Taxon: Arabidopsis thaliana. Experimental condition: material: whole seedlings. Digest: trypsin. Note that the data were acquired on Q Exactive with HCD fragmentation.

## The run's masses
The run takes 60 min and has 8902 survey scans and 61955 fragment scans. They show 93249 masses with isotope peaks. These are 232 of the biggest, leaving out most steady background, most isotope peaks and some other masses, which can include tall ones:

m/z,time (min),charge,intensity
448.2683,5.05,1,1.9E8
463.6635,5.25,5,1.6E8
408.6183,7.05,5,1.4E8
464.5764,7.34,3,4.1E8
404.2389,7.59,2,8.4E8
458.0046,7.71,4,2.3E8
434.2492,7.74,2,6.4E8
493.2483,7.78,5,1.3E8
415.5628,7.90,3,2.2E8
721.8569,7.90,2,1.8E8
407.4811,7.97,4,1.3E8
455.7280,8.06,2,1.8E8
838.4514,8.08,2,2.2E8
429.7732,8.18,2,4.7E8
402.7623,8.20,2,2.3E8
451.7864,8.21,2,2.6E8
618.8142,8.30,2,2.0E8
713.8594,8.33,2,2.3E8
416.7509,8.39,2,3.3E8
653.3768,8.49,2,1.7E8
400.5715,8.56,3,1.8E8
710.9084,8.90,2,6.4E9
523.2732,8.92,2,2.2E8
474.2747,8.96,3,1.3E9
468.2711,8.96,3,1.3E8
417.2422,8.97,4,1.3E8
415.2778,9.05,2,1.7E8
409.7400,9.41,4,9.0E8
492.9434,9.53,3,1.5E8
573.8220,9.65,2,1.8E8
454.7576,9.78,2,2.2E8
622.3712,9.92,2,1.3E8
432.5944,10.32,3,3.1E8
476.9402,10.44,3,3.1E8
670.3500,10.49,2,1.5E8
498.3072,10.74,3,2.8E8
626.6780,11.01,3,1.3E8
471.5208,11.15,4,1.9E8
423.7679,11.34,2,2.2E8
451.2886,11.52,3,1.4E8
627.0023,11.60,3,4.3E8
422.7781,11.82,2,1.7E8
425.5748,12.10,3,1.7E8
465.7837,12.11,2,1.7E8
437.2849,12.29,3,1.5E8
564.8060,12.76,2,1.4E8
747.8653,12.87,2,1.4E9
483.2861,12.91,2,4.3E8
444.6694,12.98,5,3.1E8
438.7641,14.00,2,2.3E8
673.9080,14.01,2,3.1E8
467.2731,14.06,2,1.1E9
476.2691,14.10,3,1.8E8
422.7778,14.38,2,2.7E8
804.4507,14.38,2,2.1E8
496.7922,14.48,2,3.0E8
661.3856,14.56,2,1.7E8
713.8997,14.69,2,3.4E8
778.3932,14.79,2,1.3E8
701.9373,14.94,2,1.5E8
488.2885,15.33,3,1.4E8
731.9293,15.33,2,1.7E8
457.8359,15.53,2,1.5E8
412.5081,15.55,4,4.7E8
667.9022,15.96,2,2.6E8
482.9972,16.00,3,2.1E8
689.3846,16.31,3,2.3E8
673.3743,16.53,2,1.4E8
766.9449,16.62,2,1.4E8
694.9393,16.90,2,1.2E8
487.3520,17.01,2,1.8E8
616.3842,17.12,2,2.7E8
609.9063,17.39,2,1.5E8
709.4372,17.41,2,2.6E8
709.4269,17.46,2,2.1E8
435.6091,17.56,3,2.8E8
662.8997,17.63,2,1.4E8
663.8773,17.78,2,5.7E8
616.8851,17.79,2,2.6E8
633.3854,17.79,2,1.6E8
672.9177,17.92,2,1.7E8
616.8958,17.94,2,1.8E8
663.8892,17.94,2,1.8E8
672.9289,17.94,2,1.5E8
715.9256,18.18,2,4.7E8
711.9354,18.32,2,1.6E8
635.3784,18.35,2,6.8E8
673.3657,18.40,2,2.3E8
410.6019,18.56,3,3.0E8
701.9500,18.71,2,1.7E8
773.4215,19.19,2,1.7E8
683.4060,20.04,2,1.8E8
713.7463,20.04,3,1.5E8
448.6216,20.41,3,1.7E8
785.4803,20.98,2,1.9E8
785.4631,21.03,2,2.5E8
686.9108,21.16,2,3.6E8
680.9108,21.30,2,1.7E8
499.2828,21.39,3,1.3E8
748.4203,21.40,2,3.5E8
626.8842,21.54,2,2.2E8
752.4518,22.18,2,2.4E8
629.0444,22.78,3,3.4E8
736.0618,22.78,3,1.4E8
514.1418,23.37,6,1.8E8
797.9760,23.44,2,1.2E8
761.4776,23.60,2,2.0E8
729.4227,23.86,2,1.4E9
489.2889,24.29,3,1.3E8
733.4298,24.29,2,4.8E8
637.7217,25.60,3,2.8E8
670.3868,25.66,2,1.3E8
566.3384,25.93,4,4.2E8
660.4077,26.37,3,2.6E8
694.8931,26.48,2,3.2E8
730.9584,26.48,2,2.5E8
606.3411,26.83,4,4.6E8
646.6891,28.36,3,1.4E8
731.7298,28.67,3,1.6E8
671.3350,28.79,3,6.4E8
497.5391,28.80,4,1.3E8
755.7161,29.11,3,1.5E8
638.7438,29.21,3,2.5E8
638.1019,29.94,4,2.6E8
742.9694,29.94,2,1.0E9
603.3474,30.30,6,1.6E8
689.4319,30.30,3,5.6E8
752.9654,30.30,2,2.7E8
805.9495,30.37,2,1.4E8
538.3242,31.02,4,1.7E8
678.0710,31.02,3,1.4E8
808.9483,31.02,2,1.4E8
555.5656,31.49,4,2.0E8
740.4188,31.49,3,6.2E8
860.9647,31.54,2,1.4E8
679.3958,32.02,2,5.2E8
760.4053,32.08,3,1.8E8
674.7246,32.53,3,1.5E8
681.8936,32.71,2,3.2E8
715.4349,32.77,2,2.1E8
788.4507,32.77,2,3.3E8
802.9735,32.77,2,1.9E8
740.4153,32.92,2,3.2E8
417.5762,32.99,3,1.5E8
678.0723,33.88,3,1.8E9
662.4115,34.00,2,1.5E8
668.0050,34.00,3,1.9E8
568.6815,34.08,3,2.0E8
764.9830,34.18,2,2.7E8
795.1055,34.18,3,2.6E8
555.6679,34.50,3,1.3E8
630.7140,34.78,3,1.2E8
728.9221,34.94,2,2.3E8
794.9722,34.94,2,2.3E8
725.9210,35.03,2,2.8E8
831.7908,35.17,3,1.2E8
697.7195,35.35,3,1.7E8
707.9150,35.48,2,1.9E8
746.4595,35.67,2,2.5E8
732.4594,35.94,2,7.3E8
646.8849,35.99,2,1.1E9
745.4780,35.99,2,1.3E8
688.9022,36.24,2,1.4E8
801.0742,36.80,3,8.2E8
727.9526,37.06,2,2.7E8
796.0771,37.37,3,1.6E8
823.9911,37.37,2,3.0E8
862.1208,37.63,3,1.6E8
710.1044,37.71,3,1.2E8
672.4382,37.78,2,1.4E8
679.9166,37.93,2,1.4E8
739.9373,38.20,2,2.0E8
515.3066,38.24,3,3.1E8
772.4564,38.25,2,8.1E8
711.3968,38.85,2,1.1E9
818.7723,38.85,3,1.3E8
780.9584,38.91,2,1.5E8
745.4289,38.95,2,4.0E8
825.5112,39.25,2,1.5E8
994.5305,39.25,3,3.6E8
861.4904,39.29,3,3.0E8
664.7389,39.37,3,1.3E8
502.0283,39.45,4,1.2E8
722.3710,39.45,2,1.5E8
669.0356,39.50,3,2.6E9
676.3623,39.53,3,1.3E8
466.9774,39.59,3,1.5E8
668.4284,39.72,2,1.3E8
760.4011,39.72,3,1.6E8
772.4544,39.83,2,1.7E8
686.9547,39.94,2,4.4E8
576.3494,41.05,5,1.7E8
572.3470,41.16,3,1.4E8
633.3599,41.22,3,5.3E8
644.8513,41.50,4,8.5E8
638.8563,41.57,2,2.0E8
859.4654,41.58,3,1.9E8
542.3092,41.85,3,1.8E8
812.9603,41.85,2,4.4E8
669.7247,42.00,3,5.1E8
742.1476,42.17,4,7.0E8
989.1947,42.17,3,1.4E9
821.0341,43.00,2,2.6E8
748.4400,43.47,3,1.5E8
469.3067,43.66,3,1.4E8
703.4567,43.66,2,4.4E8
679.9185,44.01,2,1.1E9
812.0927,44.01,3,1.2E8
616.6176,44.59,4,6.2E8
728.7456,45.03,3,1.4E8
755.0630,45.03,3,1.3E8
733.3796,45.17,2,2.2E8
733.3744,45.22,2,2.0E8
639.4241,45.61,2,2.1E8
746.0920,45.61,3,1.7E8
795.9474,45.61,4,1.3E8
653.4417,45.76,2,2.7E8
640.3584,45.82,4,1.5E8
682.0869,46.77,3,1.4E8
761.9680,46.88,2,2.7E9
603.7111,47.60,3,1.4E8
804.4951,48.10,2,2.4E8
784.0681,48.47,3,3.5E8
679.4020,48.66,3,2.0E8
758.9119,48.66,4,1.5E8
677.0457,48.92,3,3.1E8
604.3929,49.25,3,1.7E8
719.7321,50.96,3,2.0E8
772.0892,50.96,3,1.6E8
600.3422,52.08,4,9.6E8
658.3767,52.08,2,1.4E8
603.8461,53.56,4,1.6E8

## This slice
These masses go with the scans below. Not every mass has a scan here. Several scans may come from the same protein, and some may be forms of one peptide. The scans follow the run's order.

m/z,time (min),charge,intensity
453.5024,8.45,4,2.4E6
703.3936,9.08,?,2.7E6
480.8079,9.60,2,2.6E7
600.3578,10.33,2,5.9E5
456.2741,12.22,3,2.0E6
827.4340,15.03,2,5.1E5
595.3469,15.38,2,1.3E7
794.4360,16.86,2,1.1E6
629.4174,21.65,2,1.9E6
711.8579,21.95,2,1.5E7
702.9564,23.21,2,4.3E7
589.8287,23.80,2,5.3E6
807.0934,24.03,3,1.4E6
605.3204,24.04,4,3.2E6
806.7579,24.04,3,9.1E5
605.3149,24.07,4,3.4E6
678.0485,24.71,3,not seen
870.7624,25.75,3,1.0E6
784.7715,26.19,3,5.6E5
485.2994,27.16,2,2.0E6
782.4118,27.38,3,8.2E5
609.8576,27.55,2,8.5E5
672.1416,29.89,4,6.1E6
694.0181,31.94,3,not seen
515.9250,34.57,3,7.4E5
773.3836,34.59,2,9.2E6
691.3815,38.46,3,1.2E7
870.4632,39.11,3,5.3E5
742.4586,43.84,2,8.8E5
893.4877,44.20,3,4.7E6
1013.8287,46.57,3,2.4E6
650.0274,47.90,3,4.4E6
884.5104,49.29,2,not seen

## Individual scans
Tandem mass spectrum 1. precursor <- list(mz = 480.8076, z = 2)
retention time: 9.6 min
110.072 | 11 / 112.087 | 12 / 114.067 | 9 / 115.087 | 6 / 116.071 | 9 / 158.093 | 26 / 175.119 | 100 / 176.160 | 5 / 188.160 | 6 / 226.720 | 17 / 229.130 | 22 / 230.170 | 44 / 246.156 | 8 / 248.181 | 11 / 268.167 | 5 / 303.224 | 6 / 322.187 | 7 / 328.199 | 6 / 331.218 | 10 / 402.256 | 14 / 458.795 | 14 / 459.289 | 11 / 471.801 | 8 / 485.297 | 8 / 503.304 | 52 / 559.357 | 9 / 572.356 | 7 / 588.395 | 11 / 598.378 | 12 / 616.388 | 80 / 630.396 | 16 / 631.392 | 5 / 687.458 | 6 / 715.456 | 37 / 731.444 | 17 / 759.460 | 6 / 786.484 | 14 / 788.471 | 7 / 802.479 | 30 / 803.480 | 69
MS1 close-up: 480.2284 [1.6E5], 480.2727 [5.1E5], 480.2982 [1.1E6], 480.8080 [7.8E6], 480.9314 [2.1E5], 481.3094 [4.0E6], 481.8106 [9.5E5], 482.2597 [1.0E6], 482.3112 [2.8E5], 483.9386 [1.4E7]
Assignments: y1 at 175.119, y2 at 246.156, y5 at 559.357, y6 at 630.396, b1 at 331.218, b2 at 402.256, b3 at 503.304, b4 at 616.388, b5 at 715.456, y1-NH3 at 158.093, y2-NH3 at 229.130, y3-NH3 at 328.199, b3-H2O at 485.297, b4-H2O at 598.378, a1 at 303.224, a4 at 588.395, a5 at 687.458, precursor-H2O++ at 471.801, immonium R-NH3 at 112.087, intact tag at 230.170, y6 isotope at 631.392
Possible sequences:
* (+229.16)-TATLVAR - fairly high

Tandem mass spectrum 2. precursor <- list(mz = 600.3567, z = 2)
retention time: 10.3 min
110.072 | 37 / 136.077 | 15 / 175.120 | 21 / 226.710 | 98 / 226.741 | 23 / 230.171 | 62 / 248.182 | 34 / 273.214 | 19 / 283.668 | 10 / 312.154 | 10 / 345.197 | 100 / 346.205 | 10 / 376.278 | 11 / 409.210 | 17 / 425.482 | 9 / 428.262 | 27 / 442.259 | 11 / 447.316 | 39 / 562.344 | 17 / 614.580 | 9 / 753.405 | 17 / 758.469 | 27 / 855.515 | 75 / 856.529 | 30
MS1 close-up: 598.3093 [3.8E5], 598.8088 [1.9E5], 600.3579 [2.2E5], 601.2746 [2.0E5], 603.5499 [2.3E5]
Assignments: y1 at 376.278, y2 at 447.316, y3 at 562.344, y5 at 758.469, y6 at 855.515, y6++ at 428.262, b1 at 345.197, b2 at 442.259, b5 at 753.405, int PVD at 312.154, int PPVD at 409.210, intact tag at 230.171, b1 isotope at 346.205, y6 isotope at 856.529
Possible sequences:
* (+229.16)-DPPVDAK(+229.16) - fairly high

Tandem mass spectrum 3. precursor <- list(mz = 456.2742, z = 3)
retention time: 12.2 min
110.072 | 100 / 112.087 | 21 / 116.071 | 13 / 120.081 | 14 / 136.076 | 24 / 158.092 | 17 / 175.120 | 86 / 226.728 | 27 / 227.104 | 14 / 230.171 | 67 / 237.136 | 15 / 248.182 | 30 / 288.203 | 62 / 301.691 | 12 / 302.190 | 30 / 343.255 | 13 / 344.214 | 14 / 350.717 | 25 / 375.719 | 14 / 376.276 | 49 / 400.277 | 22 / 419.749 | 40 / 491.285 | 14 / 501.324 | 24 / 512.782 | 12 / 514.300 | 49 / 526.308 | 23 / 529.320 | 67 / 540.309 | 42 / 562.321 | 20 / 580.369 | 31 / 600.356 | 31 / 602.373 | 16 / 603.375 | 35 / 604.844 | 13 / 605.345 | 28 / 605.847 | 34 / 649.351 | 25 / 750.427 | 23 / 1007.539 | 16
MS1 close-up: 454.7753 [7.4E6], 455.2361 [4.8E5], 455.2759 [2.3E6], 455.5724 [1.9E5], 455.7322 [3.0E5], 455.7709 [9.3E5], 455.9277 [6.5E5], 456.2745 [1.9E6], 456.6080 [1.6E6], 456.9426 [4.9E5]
Assignments: y1 at 175.120, y2 at 288.203, y4 at 514.300, y7++ at 419.749, y9++ at 512.782, b1 at 343.255, b2 at 400.277, b3 at 529.320, b4 at 600.356, b8++ at 540.309, y1-NH3 at 158.092, y6-NH3 at 750.427, y6-NH3++ at 375.719, a3 at 501.324, int PE at 227.104, immonium R-NH3 at 112.087, intact tag at 230.171
Possible sequences:
* (+229.16)-LGEAPRPELR - high

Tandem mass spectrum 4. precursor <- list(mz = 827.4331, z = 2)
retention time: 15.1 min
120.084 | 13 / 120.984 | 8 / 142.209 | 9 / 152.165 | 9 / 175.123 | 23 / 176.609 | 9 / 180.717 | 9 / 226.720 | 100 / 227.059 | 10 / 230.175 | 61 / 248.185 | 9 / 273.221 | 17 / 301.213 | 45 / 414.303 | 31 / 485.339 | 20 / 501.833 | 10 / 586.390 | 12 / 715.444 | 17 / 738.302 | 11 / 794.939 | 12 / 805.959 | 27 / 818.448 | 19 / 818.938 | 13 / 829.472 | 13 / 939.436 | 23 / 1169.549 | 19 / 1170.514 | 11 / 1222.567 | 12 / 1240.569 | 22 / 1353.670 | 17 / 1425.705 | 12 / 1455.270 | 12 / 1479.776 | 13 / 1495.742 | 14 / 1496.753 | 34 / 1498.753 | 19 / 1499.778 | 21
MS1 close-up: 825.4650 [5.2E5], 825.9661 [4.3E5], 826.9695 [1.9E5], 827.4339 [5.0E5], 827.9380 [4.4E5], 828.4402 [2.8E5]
Assignments: y1 at 175.123, y9 at 939.436, y11 at 1169.549, y12 at 1240.569, y13 at 1353.670, b1 at 301.213, b2 at 414.303, b3 at 485.339, b4 at 586.390, b5 at 715.444, b7 at 829.472, b13 at 1479.776, y12-H2O at 1222.567, a1 at 273.221, precursor-H2O++ at 818.448, precursor-NH3++ at 818.938, immonium F at 120.084, intact tag at 230.175
Possible sequences:
* (+229.16)-ALATEGGFC(+57.02)TGNAR - high

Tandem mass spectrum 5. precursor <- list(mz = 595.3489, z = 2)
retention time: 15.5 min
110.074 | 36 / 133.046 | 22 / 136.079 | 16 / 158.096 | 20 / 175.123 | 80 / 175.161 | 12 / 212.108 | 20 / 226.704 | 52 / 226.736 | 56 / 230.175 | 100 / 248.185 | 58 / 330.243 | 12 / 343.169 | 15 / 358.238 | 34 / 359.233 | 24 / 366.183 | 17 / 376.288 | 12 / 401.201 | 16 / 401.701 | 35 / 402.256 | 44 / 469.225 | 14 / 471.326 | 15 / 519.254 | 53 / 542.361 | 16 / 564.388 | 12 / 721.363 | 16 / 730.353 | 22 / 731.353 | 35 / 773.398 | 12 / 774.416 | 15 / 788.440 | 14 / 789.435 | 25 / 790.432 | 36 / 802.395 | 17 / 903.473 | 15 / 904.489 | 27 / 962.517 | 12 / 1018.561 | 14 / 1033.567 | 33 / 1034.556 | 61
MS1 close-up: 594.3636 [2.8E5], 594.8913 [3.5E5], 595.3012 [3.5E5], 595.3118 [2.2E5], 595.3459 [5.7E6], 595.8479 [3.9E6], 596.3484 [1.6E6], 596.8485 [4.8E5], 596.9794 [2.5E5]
Assignments: no assignments
Possible sequences: none found

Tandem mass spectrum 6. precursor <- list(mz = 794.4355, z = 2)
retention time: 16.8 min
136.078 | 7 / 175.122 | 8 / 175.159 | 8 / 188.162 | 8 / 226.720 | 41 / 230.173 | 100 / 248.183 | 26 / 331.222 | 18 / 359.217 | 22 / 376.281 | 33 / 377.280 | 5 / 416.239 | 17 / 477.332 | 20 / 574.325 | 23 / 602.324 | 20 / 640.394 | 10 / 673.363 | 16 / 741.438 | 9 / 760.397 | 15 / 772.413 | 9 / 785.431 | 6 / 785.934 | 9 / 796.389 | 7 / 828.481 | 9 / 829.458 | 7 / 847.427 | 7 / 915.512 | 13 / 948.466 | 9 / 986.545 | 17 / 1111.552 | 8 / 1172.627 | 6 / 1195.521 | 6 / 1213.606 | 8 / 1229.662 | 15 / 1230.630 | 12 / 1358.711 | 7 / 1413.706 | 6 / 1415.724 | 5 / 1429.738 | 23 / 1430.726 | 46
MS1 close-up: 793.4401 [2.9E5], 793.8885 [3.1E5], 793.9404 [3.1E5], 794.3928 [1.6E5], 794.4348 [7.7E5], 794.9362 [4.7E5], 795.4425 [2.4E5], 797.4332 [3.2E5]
Assignments: y1 at 376.281, y2 at 477.332, y3 at 640.394, y4 at 741.438, y5 at 828.481, y6 at 915.512, y7 at 986.545, y8 at 1172.627, y9 at 1229.662, b1 at 359.217, b2 at 416.239, b3 at 602.324, b4 at 673.363, b5 at 760.397, b6 at 847.427, b7 at 948.466, b8 at 1111.552, a1 at 331.222, a3 at 574.325, precursor-H2O++ at 785.431, precursor-NH3++ at 785.934, immonium Y at 136.078, intact tag at 230.173, y1 isotope at 377.280
Possible sequences:
* (+229.16)-EGWASSTYTK(+229.16) - high

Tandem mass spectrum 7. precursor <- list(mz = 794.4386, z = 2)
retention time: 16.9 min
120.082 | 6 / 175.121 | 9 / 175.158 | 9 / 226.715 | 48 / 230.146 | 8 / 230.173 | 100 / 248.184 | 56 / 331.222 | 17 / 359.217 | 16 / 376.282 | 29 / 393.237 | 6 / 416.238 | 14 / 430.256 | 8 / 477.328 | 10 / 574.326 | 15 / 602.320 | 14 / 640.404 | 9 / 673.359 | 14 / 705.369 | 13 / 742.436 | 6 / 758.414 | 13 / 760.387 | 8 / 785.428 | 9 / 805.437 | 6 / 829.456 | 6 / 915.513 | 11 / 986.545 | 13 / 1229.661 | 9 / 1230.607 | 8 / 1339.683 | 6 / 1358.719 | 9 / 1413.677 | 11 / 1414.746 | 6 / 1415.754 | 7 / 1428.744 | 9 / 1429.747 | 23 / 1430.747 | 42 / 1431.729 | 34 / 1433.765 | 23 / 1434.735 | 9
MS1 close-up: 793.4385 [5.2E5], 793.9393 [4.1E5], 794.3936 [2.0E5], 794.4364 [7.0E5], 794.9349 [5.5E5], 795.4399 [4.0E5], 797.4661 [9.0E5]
Same precursor as scan 6 and at about the same time. The peaks in common include that scan's b3, b4, b5, y1, y2, y6, y7 and y9.
Assignments: y1 at 376.282, y2 at 477.328, y6 at 915.513, y7 at 986.545, y9 at 1229.661, b1 at 359.217, b2 at 416.238, b3 at 602.320, b4 at 673.359, b5 at 760.387, a1 at 331.222, a3 at 574.326, precursor-H2O++ at 785.428, intact tag at 230.173
Possible sequences:
* (+229.16)-EGWASSTYTK(+229.16) - high

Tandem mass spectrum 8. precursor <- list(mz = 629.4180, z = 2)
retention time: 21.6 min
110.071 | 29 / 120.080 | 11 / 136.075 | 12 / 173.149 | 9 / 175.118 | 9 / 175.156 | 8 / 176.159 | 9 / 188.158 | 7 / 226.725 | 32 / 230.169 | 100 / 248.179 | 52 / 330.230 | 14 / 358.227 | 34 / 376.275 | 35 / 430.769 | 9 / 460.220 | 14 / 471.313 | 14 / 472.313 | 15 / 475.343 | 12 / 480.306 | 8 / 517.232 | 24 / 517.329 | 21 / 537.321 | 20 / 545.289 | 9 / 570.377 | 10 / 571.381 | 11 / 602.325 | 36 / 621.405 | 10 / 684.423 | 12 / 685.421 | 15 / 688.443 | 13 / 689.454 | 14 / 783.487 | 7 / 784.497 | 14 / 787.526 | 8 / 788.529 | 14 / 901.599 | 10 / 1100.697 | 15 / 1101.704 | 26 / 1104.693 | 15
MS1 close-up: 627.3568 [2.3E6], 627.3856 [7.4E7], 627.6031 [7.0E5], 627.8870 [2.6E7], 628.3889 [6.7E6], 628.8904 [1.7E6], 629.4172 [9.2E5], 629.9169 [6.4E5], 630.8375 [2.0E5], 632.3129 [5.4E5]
Assignments: y1 at 376.275, y2 at 475.343, y4 at 688.443, y5 at 787.526, b1 at 358.227, b2 at 471.313, b3 at 570.377, b4 at 684.423, b5 at 783.487, a1 at 330.230, intact tag at 230.169
Possible sequences:
* (+229.16)-QIVNVVK(+229.16) - fairly high

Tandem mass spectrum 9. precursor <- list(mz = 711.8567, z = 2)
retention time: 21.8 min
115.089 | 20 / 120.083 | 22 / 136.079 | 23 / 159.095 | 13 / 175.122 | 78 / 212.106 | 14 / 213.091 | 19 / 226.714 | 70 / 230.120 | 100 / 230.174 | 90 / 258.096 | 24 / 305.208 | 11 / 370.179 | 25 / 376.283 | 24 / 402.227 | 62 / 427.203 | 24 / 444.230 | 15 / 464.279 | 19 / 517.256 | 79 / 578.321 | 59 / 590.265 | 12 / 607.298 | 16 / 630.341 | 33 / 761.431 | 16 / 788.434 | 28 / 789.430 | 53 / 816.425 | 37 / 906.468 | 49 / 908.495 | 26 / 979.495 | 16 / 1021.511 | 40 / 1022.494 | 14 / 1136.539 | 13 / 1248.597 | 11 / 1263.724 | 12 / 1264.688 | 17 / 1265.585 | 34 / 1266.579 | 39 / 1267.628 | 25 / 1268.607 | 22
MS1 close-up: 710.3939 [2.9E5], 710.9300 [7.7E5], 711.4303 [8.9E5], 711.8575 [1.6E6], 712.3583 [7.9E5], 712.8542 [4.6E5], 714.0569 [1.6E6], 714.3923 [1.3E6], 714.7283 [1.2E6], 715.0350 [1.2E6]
Assignments: no assignments
Possible sequences: no peptide assigned

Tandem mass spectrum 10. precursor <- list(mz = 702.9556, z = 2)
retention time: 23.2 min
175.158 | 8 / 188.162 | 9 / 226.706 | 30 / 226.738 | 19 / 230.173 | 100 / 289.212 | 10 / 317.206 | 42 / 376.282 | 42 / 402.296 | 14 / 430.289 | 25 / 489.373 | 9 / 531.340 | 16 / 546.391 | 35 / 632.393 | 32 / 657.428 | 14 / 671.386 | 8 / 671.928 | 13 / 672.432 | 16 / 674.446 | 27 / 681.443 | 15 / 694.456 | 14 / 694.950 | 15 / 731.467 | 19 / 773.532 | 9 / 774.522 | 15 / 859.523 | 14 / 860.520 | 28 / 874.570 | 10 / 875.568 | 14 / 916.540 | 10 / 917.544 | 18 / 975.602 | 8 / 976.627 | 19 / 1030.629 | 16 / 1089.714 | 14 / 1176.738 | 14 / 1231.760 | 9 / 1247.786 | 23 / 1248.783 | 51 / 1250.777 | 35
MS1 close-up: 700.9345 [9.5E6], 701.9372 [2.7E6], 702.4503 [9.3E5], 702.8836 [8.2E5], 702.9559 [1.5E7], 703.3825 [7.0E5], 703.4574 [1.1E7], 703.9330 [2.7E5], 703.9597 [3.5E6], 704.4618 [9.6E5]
Assignments: y1 at 376.282, y2 at 489.373, y3 at 546.391, y4 at 674.446, y5 at 773.532, y6 at 874.570, y7 at 975.602, b1 at 317.206, b2 at 430.289, b3 at 531.340, b4 at 632.393, b5 at 731.467, b6 at 859.523, b7 at 916.540, y4-NH3 at 657.428, a1 at 289.212, a2 at 402.296, precursor-NH3++ at 694.456, intact tag at 230.173, precursor-NH3++ isotope at 694.950
Possible sequences:
* (+229.16)-SLTTVQGLK(+229.16) - high

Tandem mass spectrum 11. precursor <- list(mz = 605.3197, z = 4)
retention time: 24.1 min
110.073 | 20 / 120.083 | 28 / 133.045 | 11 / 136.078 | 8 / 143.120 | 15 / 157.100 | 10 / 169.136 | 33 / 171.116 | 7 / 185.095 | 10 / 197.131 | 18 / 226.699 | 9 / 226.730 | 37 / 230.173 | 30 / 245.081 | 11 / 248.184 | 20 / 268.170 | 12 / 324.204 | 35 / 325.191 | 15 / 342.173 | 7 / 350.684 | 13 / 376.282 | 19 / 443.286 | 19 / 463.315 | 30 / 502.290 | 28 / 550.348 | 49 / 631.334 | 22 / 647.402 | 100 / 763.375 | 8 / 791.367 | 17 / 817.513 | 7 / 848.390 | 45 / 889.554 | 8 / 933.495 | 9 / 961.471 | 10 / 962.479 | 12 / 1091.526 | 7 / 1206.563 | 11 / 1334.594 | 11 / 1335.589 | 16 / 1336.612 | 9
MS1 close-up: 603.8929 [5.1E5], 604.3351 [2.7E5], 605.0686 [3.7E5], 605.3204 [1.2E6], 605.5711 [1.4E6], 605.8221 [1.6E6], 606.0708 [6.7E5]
Assignments: y1 at 376.282, y2 at 463.315, y3 at 550.348, y4 at 647.402, y4++ at 324.204, y6 at 817.513, b3 at 502.290, b4 at 631.334, b5 at 791.367, b6 at 848.390, b7 at 961.471, b10 at 1334.594, a5 at 763.375, int GI-CO at 143.120, int PS-CO at 157.100, int PV-CO at 169.136, int GI at 171.116, int PS at 185.095, int PV at 197.131, int ED at 245.081, int PVA at 268.170, int PVAG at 325.191, immonium C(cam) at 133.045, intact tag at 230.173, b7 isotope at 962.479, b10 isotope at 1335.589, b10 2nd isotope at 1336.612
Possible sequences:
* (+229.16)-GTNEC(+57.02)GIEDEPVAGLPSSK(+229.16) - high

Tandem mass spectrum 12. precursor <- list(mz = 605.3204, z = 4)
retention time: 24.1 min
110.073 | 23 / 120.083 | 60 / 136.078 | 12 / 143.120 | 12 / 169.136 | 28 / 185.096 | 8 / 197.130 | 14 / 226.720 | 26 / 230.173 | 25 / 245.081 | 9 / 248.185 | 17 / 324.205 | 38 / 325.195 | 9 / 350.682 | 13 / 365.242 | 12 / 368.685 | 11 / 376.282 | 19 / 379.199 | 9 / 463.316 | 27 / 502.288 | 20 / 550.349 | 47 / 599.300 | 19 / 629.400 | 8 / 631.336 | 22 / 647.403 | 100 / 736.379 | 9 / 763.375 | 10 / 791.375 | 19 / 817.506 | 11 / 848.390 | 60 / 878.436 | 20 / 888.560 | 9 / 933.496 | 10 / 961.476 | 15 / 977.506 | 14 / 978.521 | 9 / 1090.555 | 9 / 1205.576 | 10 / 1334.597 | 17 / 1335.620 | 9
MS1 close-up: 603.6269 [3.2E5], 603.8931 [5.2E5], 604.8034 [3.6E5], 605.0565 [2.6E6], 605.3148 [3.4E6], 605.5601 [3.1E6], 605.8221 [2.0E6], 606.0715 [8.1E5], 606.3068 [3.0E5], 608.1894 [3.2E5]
The same precursor as scan 11 and at about the same time. Recurring here: scan 11's b7, b10, y1, y2, y3, y4, y4++ and y6.
Assignments: y1 at 376.282, y2 at 463.316, y3 at 550.349, y4 at 647.403, y4++ at 324.205, y6 at 817.506, y7 at 888.560, b3 at 502.288, b4 at 631.336, b5 at 791.375, b6 at 848.390, b7 at 961.476, b10 at 1334.597, y4-H2O at 629.400, a5 at 763.375, int PV-CO at 169.136, int PS at 185.096, int PV at 197.130, int ED at 245.081, int PVAG at 325.195, intact tag at 230.173, b10 isotope at 1335.620
Possible sequences:
* (+229.16)-GTNEC(+57.02)GIEDEPVAGLPSSK(+229.16) - high

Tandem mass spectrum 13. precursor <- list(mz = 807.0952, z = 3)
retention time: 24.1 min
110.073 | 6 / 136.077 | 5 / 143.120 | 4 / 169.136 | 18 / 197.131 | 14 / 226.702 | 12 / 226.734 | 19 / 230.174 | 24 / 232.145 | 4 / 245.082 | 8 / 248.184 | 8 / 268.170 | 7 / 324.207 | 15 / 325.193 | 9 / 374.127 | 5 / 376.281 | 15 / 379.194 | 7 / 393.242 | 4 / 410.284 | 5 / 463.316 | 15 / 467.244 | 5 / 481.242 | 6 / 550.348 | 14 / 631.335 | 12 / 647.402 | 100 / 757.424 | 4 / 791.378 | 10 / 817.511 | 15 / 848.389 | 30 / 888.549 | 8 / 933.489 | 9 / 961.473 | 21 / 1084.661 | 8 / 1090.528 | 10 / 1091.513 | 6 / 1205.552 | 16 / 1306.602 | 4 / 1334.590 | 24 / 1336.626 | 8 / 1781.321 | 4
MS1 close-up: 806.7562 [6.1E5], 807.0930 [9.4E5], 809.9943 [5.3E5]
Assignments: y1 at 376.281, y2 at 463.316, y3 at 550.348, y4 at 647.402, y4++ at 324.207, y6 at 817.511, y7 at 888.549, y9 at 1084.661, b4 at 631.335, b5 at 791.378, b6 at 848.389, b7 at 961.473, b8 at 1090.528, b9 at 1205.552, b10 at 1334.590, a7 at 933.489, a10 at 1306.602, int PV-CO at 169.136, int PV at 197.131, int ED at 245.082, int PVA at 268.170, int PVAG at 325.193, int EDE at 374.127, intact tag at 230.174, b8 isotope at 1091.513
Possible sequences:
* (+229.16)-GTNEC(+57.02)GIEDEPVAGLPSSK(+229.16) via the M+1 peak - high

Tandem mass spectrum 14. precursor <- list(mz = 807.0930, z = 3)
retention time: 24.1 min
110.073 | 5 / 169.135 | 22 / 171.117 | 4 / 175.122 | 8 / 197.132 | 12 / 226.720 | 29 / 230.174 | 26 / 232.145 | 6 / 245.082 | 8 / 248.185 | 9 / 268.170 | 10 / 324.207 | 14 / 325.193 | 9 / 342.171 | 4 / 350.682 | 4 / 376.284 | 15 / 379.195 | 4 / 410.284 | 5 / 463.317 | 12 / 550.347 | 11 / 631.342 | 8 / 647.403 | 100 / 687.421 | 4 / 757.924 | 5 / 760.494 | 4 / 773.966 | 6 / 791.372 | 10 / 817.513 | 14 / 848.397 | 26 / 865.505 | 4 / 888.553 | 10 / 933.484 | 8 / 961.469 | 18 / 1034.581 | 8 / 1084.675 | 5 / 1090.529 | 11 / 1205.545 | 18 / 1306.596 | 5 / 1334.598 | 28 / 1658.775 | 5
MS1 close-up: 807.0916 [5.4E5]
Assignments: y1 at 376.284, y2 at 463.317, y3 at 550.347, y4 at 647.403, y4++ at 324.207, y5 at 760.494, y6 at 817.513, y7 at 888.553, y9 at 1084.675, b4 at 631.342, b5 at 791.372, b6 at 848.397, b7 at 961.469, b8 at 1090.529, b9 at 1205.545, b10 at 1334.598, b14 at 1658.775, a7 at 933.484, a10 at 1306.596, int PV-CO at 169.135, int GI at 171.117, int PV at 197.132, int ED at 245.082, int PVA at 268.170, int PVAG at 325.193, intact tag at 230.174
Possible sequences:
* (+229.16)-GTNEC(+57.02)GIEDEPVAGLPSSK(+229.16) via the M+1 peak - high

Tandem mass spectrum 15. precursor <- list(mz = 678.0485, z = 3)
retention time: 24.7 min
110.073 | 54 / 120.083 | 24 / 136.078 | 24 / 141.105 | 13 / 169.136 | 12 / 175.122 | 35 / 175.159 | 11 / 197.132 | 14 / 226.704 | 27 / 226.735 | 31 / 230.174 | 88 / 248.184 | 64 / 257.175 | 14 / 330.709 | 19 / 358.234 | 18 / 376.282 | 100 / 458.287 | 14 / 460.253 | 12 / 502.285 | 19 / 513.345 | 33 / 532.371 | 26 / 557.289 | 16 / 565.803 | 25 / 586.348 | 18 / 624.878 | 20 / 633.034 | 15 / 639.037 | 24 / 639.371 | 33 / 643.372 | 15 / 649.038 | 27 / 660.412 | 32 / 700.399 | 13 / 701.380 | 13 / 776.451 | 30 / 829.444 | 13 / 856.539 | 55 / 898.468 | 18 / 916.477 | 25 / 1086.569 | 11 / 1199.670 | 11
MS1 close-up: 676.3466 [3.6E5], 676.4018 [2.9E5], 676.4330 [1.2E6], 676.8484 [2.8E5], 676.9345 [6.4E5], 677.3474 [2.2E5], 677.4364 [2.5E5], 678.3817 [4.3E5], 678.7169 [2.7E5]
Assignments: y1 at 376.282, y3 at 532.371, y5 at 776.451, y8++ at 502.285, b2 at 458.287, b3 at 586.348, b4 at 701.380, b5 at 829.444, b6 at 916.477, b8 at 1086.569, b6-H2O at 898.468, intact tag at 230.174
Possible sequences:
* (+229.16)-DLQN(+0.98)QSLGAVDEGVK(+229.16) - medium
* (+229.16)-DLQNQ(+0.98)SLGAVDEGVK(+229.16) - very low

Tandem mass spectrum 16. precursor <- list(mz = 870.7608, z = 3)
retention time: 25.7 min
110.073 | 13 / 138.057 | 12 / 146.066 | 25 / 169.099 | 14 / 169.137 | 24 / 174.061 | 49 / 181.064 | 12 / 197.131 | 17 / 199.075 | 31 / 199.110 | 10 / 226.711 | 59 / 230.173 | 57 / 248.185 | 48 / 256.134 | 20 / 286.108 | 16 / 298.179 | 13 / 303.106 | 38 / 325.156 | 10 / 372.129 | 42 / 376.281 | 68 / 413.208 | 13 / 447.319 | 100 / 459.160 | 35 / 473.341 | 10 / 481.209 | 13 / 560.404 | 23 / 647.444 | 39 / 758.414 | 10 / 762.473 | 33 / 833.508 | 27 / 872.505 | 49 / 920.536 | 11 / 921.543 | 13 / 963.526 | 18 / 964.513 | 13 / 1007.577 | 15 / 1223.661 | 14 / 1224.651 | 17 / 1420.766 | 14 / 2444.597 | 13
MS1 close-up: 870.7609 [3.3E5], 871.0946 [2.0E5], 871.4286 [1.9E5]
Assignments: y1 at 376.281, y2 at 447.319, y3 at 560.404, y4 at 647.444, y5 at 762.473, y6 at 833.508, y7 at 920.536, y8 at 1007.577, y10 at 1223.661, b1 at 174.061, b2 at 303.106, b3-H2O at 372.129, b4-H2O at 459.160, a1 at 146.066, int PA at 169.099, int PV-CO at 169.137, int PV at 197.131, int PT at 199.110, int SPA at 256.134, int TPV at 298.179, int PVTD at 413.208, intact tag at 230.173, y10 isotope at 1224.651
Possible sequences:
* (+42.01)-MESSPASSSSPTPVTDSSADSLAK(+229.16) - fairly high

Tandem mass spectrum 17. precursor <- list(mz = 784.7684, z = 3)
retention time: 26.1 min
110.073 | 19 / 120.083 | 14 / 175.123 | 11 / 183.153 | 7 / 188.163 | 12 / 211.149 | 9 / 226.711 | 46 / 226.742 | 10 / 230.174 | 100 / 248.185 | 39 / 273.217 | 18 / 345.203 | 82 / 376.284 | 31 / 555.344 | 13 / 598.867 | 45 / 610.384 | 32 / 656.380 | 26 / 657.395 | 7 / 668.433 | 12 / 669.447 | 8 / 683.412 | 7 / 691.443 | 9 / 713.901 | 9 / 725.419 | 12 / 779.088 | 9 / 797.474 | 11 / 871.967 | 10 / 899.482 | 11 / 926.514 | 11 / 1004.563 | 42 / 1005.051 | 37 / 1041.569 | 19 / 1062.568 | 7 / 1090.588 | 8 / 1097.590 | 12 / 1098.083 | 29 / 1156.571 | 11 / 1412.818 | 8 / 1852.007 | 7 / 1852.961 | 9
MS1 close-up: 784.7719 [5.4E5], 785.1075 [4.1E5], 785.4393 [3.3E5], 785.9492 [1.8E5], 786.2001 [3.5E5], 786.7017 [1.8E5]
Assignments: y1 at 376.284, y3 at 610.384, y4 at 725.419, y6++ at 598.867, y7++ at 656.380, y8++ at 713.901, y11++ at 899.482, y13++ at 1004.563, b1 at 345.203, b3 at 555.344, b4 at 668.433, b5 at 797.474, b6 at 926.514, b7 at 1041.569, b8 at 1156.571, b11++ at 871.967, precursor-NH3+++ at 779.088, int PL-CO at 183.153, int PL at 211.149, immonium F at 120.083, intact tag at 230.174, b4 isotope at 669.447, y13++ isotope at 1005.051
Possible sequences:
* (+229.16)-DPLLEEDDNK(+229.16)DSFK(+229.16) - high

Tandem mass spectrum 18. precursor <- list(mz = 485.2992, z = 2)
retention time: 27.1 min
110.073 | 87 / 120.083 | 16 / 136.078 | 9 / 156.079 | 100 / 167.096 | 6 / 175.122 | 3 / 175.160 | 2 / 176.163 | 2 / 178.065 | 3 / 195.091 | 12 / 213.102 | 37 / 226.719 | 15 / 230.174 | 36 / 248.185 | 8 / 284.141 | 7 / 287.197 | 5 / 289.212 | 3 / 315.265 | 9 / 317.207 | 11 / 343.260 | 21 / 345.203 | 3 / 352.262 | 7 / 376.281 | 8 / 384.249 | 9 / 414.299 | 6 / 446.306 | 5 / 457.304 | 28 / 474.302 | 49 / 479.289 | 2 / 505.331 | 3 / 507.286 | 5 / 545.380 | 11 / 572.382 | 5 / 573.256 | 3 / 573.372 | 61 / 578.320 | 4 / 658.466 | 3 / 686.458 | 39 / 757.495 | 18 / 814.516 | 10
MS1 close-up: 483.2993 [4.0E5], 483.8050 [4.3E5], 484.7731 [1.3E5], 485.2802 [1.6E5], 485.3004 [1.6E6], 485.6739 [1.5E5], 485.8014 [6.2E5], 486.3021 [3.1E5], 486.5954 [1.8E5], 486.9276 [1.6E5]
Assignments: y1 at 156.079, y2 at 213.102, y3 at 284.141, b1 at 343.260, b2 at 474.302, b3 at 573.372, b4 at 686.458, b5 at 757.495, b6 at 814.516, y2-H2O at 195.091, a1 at 315.265, a2 at 446.306, a3 at 545.380, a4 at 658.466, immonium H at 110.073, intact tag at 230.174
Possible sequences:
* (+229.16)-LMVLAGH - high

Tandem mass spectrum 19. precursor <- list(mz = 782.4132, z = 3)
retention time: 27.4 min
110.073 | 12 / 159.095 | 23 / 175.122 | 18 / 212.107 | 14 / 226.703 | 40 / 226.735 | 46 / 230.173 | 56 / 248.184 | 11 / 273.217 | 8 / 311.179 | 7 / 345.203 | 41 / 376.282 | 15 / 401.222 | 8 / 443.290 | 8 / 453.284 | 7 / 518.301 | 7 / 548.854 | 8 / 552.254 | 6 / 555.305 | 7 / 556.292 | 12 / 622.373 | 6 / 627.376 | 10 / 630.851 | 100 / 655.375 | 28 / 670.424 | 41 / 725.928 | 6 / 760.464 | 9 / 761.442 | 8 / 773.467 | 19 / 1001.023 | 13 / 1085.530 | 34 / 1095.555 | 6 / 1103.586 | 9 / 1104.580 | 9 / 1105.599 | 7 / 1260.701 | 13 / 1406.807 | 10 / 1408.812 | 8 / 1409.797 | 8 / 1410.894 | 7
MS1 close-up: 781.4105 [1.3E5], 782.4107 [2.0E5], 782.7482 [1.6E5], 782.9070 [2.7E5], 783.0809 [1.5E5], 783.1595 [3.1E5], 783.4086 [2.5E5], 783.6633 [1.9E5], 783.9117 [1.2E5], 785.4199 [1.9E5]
Assignments: y1 at 175.122, y3 at 401.222, y5++ at 453.284, y8 at 1260.701, y8++ at 630.851, y14++ at 1001.023, b1 at 345.203, b4 at 655.375, b7 at 1085.530, a4 at 627.376, int PNV at 311.179, immonium W at 159.095, intact tag at 230.173
Possible sequences:
* (+229.16)-DPNVWEDPEEFK(+229.16)PER - high

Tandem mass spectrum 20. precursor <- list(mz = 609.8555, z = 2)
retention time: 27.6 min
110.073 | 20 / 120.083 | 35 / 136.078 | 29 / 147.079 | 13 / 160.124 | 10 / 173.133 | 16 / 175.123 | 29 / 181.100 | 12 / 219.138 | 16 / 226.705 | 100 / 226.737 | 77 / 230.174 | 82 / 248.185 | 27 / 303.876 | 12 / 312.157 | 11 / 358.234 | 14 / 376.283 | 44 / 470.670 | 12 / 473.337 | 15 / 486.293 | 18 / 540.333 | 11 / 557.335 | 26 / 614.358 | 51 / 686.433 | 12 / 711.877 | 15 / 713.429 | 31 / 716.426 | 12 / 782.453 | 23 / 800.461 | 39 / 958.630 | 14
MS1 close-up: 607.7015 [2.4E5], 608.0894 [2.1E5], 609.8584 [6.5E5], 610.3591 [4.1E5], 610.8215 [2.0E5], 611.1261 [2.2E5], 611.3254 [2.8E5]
Assignments: y2 at 219.138, b1 at 358.234, b2 at 486.293, b3 at 557.335, b4 at 614.358, b5 at 713.429, b6 at 800.461, b6-H2O at 782.453, intact tag at 230.174
Possible sequences:
* (+229.16)-QQAGVSLSSL - high

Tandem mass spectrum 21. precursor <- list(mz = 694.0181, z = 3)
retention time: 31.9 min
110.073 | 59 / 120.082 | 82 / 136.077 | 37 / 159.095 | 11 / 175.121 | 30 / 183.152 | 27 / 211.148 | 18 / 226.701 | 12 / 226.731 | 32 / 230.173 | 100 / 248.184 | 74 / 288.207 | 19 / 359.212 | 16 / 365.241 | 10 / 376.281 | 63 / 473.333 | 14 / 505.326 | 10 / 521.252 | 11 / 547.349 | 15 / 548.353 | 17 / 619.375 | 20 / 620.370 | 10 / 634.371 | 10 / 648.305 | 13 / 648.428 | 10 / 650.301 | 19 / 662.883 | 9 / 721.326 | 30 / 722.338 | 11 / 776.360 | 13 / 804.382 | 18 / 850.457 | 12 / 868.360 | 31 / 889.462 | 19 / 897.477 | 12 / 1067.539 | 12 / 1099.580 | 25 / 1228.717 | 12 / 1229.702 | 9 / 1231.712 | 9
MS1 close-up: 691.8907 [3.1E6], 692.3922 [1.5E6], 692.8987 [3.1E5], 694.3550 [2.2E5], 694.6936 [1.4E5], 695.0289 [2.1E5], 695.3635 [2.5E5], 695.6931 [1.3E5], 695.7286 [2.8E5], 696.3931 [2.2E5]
Assignments: y1 at 175.121, y3 at 359.212, y6 at 648.305, y7 at 776.360, y8 at 889.462, y10 at 1099.580, b2 at 521.252, b3 at 650.301, b4 at 721.326, b5 at 868.360, intact tag at 230.173, b4 isotope at 722.338
Possible sequences:
* (+229.16)-MC(+57.02)EAM(+15.99)IPLLQSSDSPR - high

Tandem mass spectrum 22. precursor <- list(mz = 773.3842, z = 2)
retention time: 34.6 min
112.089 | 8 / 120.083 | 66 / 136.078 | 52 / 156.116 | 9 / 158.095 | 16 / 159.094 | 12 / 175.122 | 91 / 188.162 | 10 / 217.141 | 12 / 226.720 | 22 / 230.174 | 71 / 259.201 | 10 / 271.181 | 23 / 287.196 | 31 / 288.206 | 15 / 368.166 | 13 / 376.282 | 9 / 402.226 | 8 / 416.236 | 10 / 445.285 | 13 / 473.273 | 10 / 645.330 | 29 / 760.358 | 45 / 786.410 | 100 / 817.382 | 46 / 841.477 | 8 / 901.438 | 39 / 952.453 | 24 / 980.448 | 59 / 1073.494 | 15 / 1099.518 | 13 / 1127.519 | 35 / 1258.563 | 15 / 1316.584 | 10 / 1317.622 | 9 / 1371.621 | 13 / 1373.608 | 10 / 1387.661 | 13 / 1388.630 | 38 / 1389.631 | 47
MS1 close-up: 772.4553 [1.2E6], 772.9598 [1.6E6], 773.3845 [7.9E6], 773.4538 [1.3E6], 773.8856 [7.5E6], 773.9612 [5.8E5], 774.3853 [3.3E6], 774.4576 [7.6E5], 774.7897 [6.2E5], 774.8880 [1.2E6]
Assignments: y1 at 175.122, y2 at 288.206, y6 at 786.410, y7 at 901.438, y9 at 1073.494, b1 at 287.196, b4 at 645.330, b5 at 760.358, b6 at 817.382, b7 at 980.448, b8 at 1127.519, b9 at 1258.563, y1-NH3 at 158.095, y2-NH3 at 271.181, y3-NH3 at 402.226, a1 at 259.201, a2 at 445.285, a7 at 952.453, a8 at 1099.518, int GYF at 368.166, immonium R-NH3 at 112.089, immonium F at 120.083, immonium Y at 136.078, immonium W at 159.094, intact tag at 230.174
Possible sequences:
* (+229.16)-GWGDDGYFMIR - high

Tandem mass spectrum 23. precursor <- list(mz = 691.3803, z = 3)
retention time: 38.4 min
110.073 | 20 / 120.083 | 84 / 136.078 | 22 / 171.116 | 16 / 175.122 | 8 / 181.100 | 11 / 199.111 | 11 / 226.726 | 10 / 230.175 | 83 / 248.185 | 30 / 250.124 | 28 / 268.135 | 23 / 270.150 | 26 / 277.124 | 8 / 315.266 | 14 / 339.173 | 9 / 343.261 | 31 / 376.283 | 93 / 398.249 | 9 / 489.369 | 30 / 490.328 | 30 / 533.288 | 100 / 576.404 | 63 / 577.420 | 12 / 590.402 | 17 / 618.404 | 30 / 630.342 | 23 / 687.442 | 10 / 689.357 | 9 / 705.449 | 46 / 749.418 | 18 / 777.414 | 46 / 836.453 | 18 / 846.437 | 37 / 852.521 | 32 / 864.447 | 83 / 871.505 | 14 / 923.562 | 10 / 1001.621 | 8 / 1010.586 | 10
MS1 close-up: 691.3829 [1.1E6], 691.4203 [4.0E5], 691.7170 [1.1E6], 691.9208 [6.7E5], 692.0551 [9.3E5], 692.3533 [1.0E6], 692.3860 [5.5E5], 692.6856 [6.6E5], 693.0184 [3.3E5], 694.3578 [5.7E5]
Assignments: y1 at 376.283, y2 at 489.369, y3 at 576.404, y4 at 705.449, y5 at 852.521, y6 at 923.562, y7 at 1010.586, b3 at 533.288, b4 at 630.342, b5 at 777.414, b6 at 864.447, y4-H2O at 687.442, b6-H2O at 846.437, a5 at 749.418, a6 at 836.453, int PT-CO at 171.116, int PT-H2O at 181.100, int PT at 199.111, int FE at 277.124, immonium F at 120.083, intact tag at 230.175
Possible sequences:
* (+229.16)-STDPFSPTSAFESLK(+229.16) - high

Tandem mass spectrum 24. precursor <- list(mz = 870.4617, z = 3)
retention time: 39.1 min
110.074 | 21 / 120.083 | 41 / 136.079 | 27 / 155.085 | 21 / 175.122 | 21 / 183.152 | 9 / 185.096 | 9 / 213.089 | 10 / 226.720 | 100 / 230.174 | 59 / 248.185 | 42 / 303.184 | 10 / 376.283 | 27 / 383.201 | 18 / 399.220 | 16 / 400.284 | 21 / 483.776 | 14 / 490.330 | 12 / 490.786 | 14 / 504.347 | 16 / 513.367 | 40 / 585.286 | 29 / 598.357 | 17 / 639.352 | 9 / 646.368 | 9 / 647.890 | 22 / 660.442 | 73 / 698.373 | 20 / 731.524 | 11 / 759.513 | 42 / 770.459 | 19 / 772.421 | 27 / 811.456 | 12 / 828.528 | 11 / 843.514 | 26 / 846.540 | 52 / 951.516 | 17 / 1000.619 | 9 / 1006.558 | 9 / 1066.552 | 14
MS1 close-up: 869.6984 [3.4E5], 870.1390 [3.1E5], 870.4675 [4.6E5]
Assignments: y1 at 175.122, y3 at 399.220, y5 at 585.286, y6 at 698.373, y7 at 811.456, b2 at 400.284, b3 at 513.367, b4 at 660.442, b5 at 759.513, b6 at 846.540, b8 at 1000.619, y9-CH4SO at 951.516, y10-CH4SO at 1066.552, b6-H2O at 828.528, a5 at 731.524, int PG at 155.085, int SP at 185.096, int PGLD at 383.201, immonium H at 110.074, immonium F at 120.083, immonium Y at 136.079, intact tag at 230.174
Possible sequences:
* (+229.16)-GILFVSPGLDSYDGM(+15.99)IIGEHSR via the M+1 peak - high

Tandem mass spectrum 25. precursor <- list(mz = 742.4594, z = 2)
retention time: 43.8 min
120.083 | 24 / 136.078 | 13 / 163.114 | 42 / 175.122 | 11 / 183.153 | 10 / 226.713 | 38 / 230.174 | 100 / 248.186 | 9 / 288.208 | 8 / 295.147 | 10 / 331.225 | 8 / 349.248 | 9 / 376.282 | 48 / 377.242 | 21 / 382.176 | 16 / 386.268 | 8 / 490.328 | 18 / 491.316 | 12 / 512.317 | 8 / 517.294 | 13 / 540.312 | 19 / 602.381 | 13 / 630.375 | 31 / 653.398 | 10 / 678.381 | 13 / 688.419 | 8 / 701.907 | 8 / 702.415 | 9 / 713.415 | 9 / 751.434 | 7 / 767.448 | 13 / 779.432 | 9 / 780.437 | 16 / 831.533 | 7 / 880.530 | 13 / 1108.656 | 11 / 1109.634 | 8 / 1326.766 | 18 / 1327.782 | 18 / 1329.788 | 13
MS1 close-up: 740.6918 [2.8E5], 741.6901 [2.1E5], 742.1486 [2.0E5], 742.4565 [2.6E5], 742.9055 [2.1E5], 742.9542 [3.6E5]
Assignments: y1 at 376.282, y2 at 491.316, y5 at 831.533, b1 at 377.242, b2 at 540.312, b3 at 653.398, b4 at 767.448, b5 at 880.530, b7 at 1108.656, a1 at 349.248, a2 at 512.317, immonium F at 120.083, immonium Y at 136.078, intact tag at 230.174
Possible sequences:
* (+229.16)-FYINLLDK(+229.16) - fairly high
* (+229.16)-FYLNLLDK(+229.16) - very low

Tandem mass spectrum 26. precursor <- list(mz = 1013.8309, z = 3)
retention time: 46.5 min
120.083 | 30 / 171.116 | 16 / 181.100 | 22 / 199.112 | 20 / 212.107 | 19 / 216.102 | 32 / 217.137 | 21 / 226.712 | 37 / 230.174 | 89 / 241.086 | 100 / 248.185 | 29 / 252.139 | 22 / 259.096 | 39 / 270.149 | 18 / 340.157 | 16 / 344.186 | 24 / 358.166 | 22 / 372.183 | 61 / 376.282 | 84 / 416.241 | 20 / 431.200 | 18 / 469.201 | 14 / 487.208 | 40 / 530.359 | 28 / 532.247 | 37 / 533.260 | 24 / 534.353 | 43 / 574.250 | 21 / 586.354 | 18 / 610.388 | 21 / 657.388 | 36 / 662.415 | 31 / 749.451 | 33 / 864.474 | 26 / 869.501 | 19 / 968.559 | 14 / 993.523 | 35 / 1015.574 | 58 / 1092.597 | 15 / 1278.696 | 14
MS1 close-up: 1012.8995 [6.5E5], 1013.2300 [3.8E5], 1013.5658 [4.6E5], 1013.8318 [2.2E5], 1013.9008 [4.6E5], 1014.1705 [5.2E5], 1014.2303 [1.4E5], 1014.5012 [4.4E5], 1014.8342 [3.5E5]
Assignments: y1 at 376.282, y3 at 534.353, y5 at 662.415, y6 at 749.451, y7 at 864.474, y8 at 993.523, y9 at 1092.597, b2 at 259.096, b3 at 372.183, b4 at 487.208, b5 at 574.250, b2-H2O at 241.086, b4-H2O at 469.201, a3 at 344.186, int PT-CO at 171.116, int PT-H2O at 181.100, int PT at 199.112, int SQ at 216.102, int PTA-H2O at 252.139, int PTA at 270.149, int ELD-H2O at 340.157, int ELD at 358.166, int AFDP at 431.200, int PTAFD at 532.247, immonium F at 120.083, intact tag at 230.174
Possible sequences:
* (+42.01)-SELDSQVPTAFDPFADANVEDSGAGTK(+229.16) - fairly high

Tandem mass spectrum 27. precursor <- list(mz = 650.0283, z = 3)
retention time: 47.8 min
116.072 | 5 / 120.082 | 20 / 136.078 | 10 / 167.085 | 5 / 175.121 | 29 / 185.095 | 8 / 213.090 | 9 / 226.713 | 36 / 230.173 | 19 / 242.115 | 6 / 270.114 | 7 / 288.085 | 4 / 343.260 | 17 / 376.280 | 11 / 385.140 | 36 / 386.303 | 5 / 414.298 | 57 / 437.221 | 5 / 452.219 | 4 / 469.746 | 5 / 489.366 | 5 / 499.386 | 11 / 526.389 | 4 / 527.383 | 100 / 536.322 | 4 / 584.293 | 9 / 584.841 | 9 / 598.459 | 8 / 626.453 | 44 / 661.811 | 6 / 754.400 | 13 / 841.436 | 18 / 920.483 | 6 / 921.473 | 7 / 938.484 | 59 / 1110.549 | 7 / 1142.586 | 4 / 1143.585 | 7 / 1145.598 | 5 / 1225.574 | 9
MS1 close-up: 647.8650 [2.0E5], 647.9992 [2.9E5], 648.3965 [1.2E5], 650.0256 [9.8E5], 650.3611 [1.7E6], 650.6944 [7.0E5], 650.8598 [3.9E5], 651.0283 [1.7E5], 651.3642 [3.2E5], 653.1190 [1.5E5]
Assignments: y1 at 175.121, y3 at 437.221, y4 at 584.293, y6 at 754.400, y7 at 841.436, y8 at 938.484, y8++ at 469.746, y10 at 1110.549, y11 at 1225.574, y12++ at 661.811, b1 at 343.260, b2 at 414.298, b3 at 527.383, b4 at 626.453, y8-H2O at 920.483, y8-NH3 at 921.473, a2 at 386.303, a3 at 499.386, a4 at 598.459, int PS-H2O at 167.085, int PS at 185.095, int PN(+0.98) at 213.090, int PSG at 242.115, int PN(+0.98)G at 270.114, int N(+0.98)GD at 288.085, int PN(+0.98)GD at 385.140, immonium F at 120.082, intact tag at 230.173
Possible sequences:
* (+229.16)-LALVPN(+0.98)GDPSGLFFDR - fairly high

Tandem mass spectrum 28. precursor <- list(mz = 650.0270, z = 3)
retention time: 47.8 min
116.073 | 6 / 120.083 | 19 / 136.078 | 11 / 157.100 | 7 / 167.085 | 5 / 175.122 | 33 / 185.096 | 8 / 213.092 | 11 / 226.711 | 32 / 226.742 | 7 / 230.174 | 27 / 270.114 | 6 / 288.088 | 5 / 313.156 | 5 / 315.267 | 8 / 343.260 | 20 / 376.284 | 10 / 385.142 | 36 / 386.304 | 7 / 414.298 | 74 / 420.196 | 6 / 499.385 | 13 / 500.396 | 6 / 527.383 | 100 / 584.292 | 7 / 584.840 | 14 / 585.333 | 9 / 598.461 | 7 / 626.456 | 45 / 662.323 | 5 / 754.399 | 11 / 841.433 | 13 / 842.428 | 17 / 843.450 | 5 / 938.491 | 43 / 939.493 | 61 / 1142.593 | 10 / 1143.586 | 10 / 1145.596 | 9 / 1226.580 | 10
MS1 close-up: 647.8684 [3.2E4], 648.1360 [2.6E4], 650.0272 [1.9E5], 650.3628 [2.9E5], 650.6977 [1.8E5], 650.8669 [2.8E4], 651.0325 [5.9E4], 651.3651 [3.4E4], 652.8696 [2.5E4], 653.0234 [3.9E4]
The same precursor as scan 27 and at about the same time. Shared peaks include that scan's b2, b3, b4, y1, y4, y6, y7 and y8.
Assignments: y1 at 175.122, y4 at 584.292, y6 at 754.399, y7 at 841.433, y8 at 938.491, b1 at 343.260, b2 at 414.298, b3 at 527.383, b4 at 626.456, y3-NH3 at 420.196, a1 at 315.267, a2 at 386.304, a3 at 499.385, a4 at 598.461, int PS-CO at 157.100, int PS-H2O at 167.085, int PS at 185.096, int PN(+0.98) at 213.092, int PN(+0.98)G at 270.114, int N(+0.98)GD at 288.088, int PN(+0.98)GD at 385.142, immonium F at 120.083, intact tag at 230.174, a3 isotope at 500.396
Possible sequences:
* (+229.16)-LALVPN(+0.98)GDPSGLFFDR - fairly high

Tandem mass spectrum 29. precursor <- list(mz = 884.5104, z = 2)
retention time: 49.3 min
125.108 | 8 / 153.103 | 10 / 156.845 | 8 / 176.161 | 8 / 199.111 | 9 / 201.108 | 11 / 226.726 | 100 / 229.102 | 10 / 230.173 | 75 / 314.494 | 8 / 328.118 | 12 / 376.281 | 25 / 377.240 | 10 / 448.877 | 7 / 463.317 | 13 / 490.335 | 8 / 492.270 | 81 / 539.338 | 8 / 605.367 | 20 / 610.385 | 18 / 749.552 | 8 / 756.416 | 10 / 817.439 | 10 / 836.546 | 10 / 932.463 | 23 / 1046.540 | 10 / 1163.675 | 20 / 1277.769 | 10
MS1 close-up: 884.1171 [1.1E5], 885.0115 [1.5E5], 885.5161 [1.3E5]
Assignments: y1 at 376.281, y2 at 463.317, y3 at 610.385, y5 at 836.546, y8 at 1163.675, b1 at 377.240, b2 at 492.270, b3 at 605.367, b5 at 817.439, b6 at 932.463, int PDD at 328.118, intact tag at 230.173
Possible sequences:
* (+229.16)-FDLPDDLIFSK(+229.16) - high

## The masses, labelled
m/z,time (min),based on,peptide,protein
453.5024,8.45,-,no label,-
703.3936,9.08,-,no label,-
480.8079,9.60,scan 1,(+229.16)-TATLVAR,Selenoprotein O (A0A178U9F5)
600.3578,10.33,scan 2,(+229.16)-DPPVDAK(+229.16),Elongation factor family protein (F4IPW5)
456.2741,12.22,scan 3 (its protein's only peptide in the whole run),(+229.16)-LGEAPRPELR,At5g44480 (or a close relative) (rests on one peptide)
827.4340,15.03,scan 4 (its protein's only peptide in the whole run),(+229.16)-ALATEGGFC(+57.02)TGNAR,LCB1 (rests on one peptide)
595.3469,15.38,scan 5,no label,-
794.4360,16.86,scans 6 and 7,(+229.16)-EGWASSTYTK(+229.16),Elongation factor family protein (F4IPW5)
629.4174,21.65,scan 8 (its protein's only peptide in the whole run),(+229.16)-QIVNVVK(+229.16),CPK9 (or a close relative) (rests on one peptide)
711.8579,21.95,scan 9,no label,-
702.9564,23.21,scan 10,(+229.16)-SLTTVQGLK(+229.16),MBG8.2 (or a close relative)
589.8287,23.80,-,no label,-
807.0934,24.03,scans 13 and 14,(+229.16)-GTNEC(+57.02)GIEDEPVAGLPSSK(+229.16) via the M+1 peak,CATHB3
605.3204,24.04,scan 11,(+229.16)-GTNEC(+57.02)GIEDEPVAGLPSSK(+229.16),CATHB3
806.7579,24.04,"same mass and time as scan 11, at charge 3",(+229.16)-GTNEC(+57.02)GIEDEPVAGLPSSK(+229.16),CATHB3
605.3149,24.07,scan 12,(+229.16)-GTNEC(+57.02)GIEDEPVAGLPSSK(+229.16),CATHB3
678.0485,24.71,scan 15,(+229.16)-DLQN(+0.98)QSLGAVDEGVK(+229.16) (site uncertain),Selenoprotein O (A0A178U9F5)
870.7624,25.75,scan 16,(+42.01)-MESSPASSSSPTPVTDSSADSLAK(+229.16),Selenoprotein O (A0A178U9F5)
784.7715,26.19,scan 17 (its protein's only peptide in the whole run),(+229.16)-DPLLEEDDNK(+229.16)DSFK(+229.16),STE1 (rests on one peptide)
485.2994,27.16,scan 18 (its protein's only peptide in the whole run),(+229.16)-LMVLAGH,GSTF12 (rests on one peptide)
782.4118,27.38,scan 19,(+229.16)-DPNVWEDPEEFK(+229.16)PER,hypothetical protein (A0A7G2EP43)
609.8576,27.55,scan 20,(+229.16)-QQAGVSLSSL,NUDT19
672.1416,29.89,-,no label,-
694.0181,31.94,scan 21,(+229.16)-MC(+57.02)EAM(+15.99)IPLLQSSDSPR,T1N6.22
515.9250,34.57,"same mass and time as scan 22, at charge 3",(+229.16)-GWGDDGYFMIR,CATHB3
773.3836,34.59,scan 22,(+229.16)-GWGDDGYFMIR,CATHB3
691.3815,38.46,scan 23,(+229.16)-STDPFSPTSAFESLK(+229.16),NUDT19
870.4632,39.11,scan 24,(+229.16)-GILFVSPGLDSYDGM(+15.99)IIGEHSR via the M+1 peak,Elongation factor family protein (F4IPW5)
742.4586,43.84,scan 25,(+229.16)-FYINLLDK(+229.16),hypothetical protein (A0A7G2EP43)
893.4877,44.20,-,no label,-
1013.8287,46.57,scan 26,(+42.01)-SELDSQVPTAFDPFADANVEDSGAGTK(+229.16),MBG8.2
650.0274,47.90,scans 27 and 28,(+229.16)-LALVPN(+0.98)GDPSGLFFDR,T1N6.22
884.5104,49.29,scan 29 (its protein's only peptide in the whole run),(+229.16)-FDLPDDLIFSK(+229.16),GYF domain-containing protein (F4HSW8) (rests on one peptide)

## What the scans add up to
- Scans 1, 15 and 16: 3 peptides of Selenoprotein O (AXX17_At5g12450, A0A178U9F5). These scans cover residues 49-87 and 365-371 of its 633 residues.
- Scans 2, 6, 7 and 24: 3 peptides of Elongation factor family protein (EMB2785, F4IPW5). These scans cover residues 226-242 and 573-594 of its 671 residues.
- Scans 10 and 26: 2 peptides of At5g54760 (MBG8.2, Q9FFV1). These scans cover residues 2-28 and 43-51 of its 113 residues. 1 of the peptides could also come from a close relative.
- Scans 11, 12, 13, 14 and 22: 2 peptides of Cathepsin B-like protease 3 (CATHB3, Q94K85). These scans cover residues 312-322 and 324-342 of its 359 residues.
- Scans 19 and 25: 2 peptides of hypothetical protein (AT9943_LOCUS11542, A0A7G2EP43). These scans cover residues 750-757 and 995-1009 of its 1098 residues.
- Scans 20 and 23: 2 peptides of Nudix hydrolase 19, chloroplastic (NUDT19, Q94A82). These scans cover residues 57-71 and 429-438 of its 438 residues.
- Scans 21, 27 and 28: 2 peptides of T1N6.22 protein (T1N6.22, Q9LQ75). These scans cover residues 173-188 and 304-319 of its 325 residues.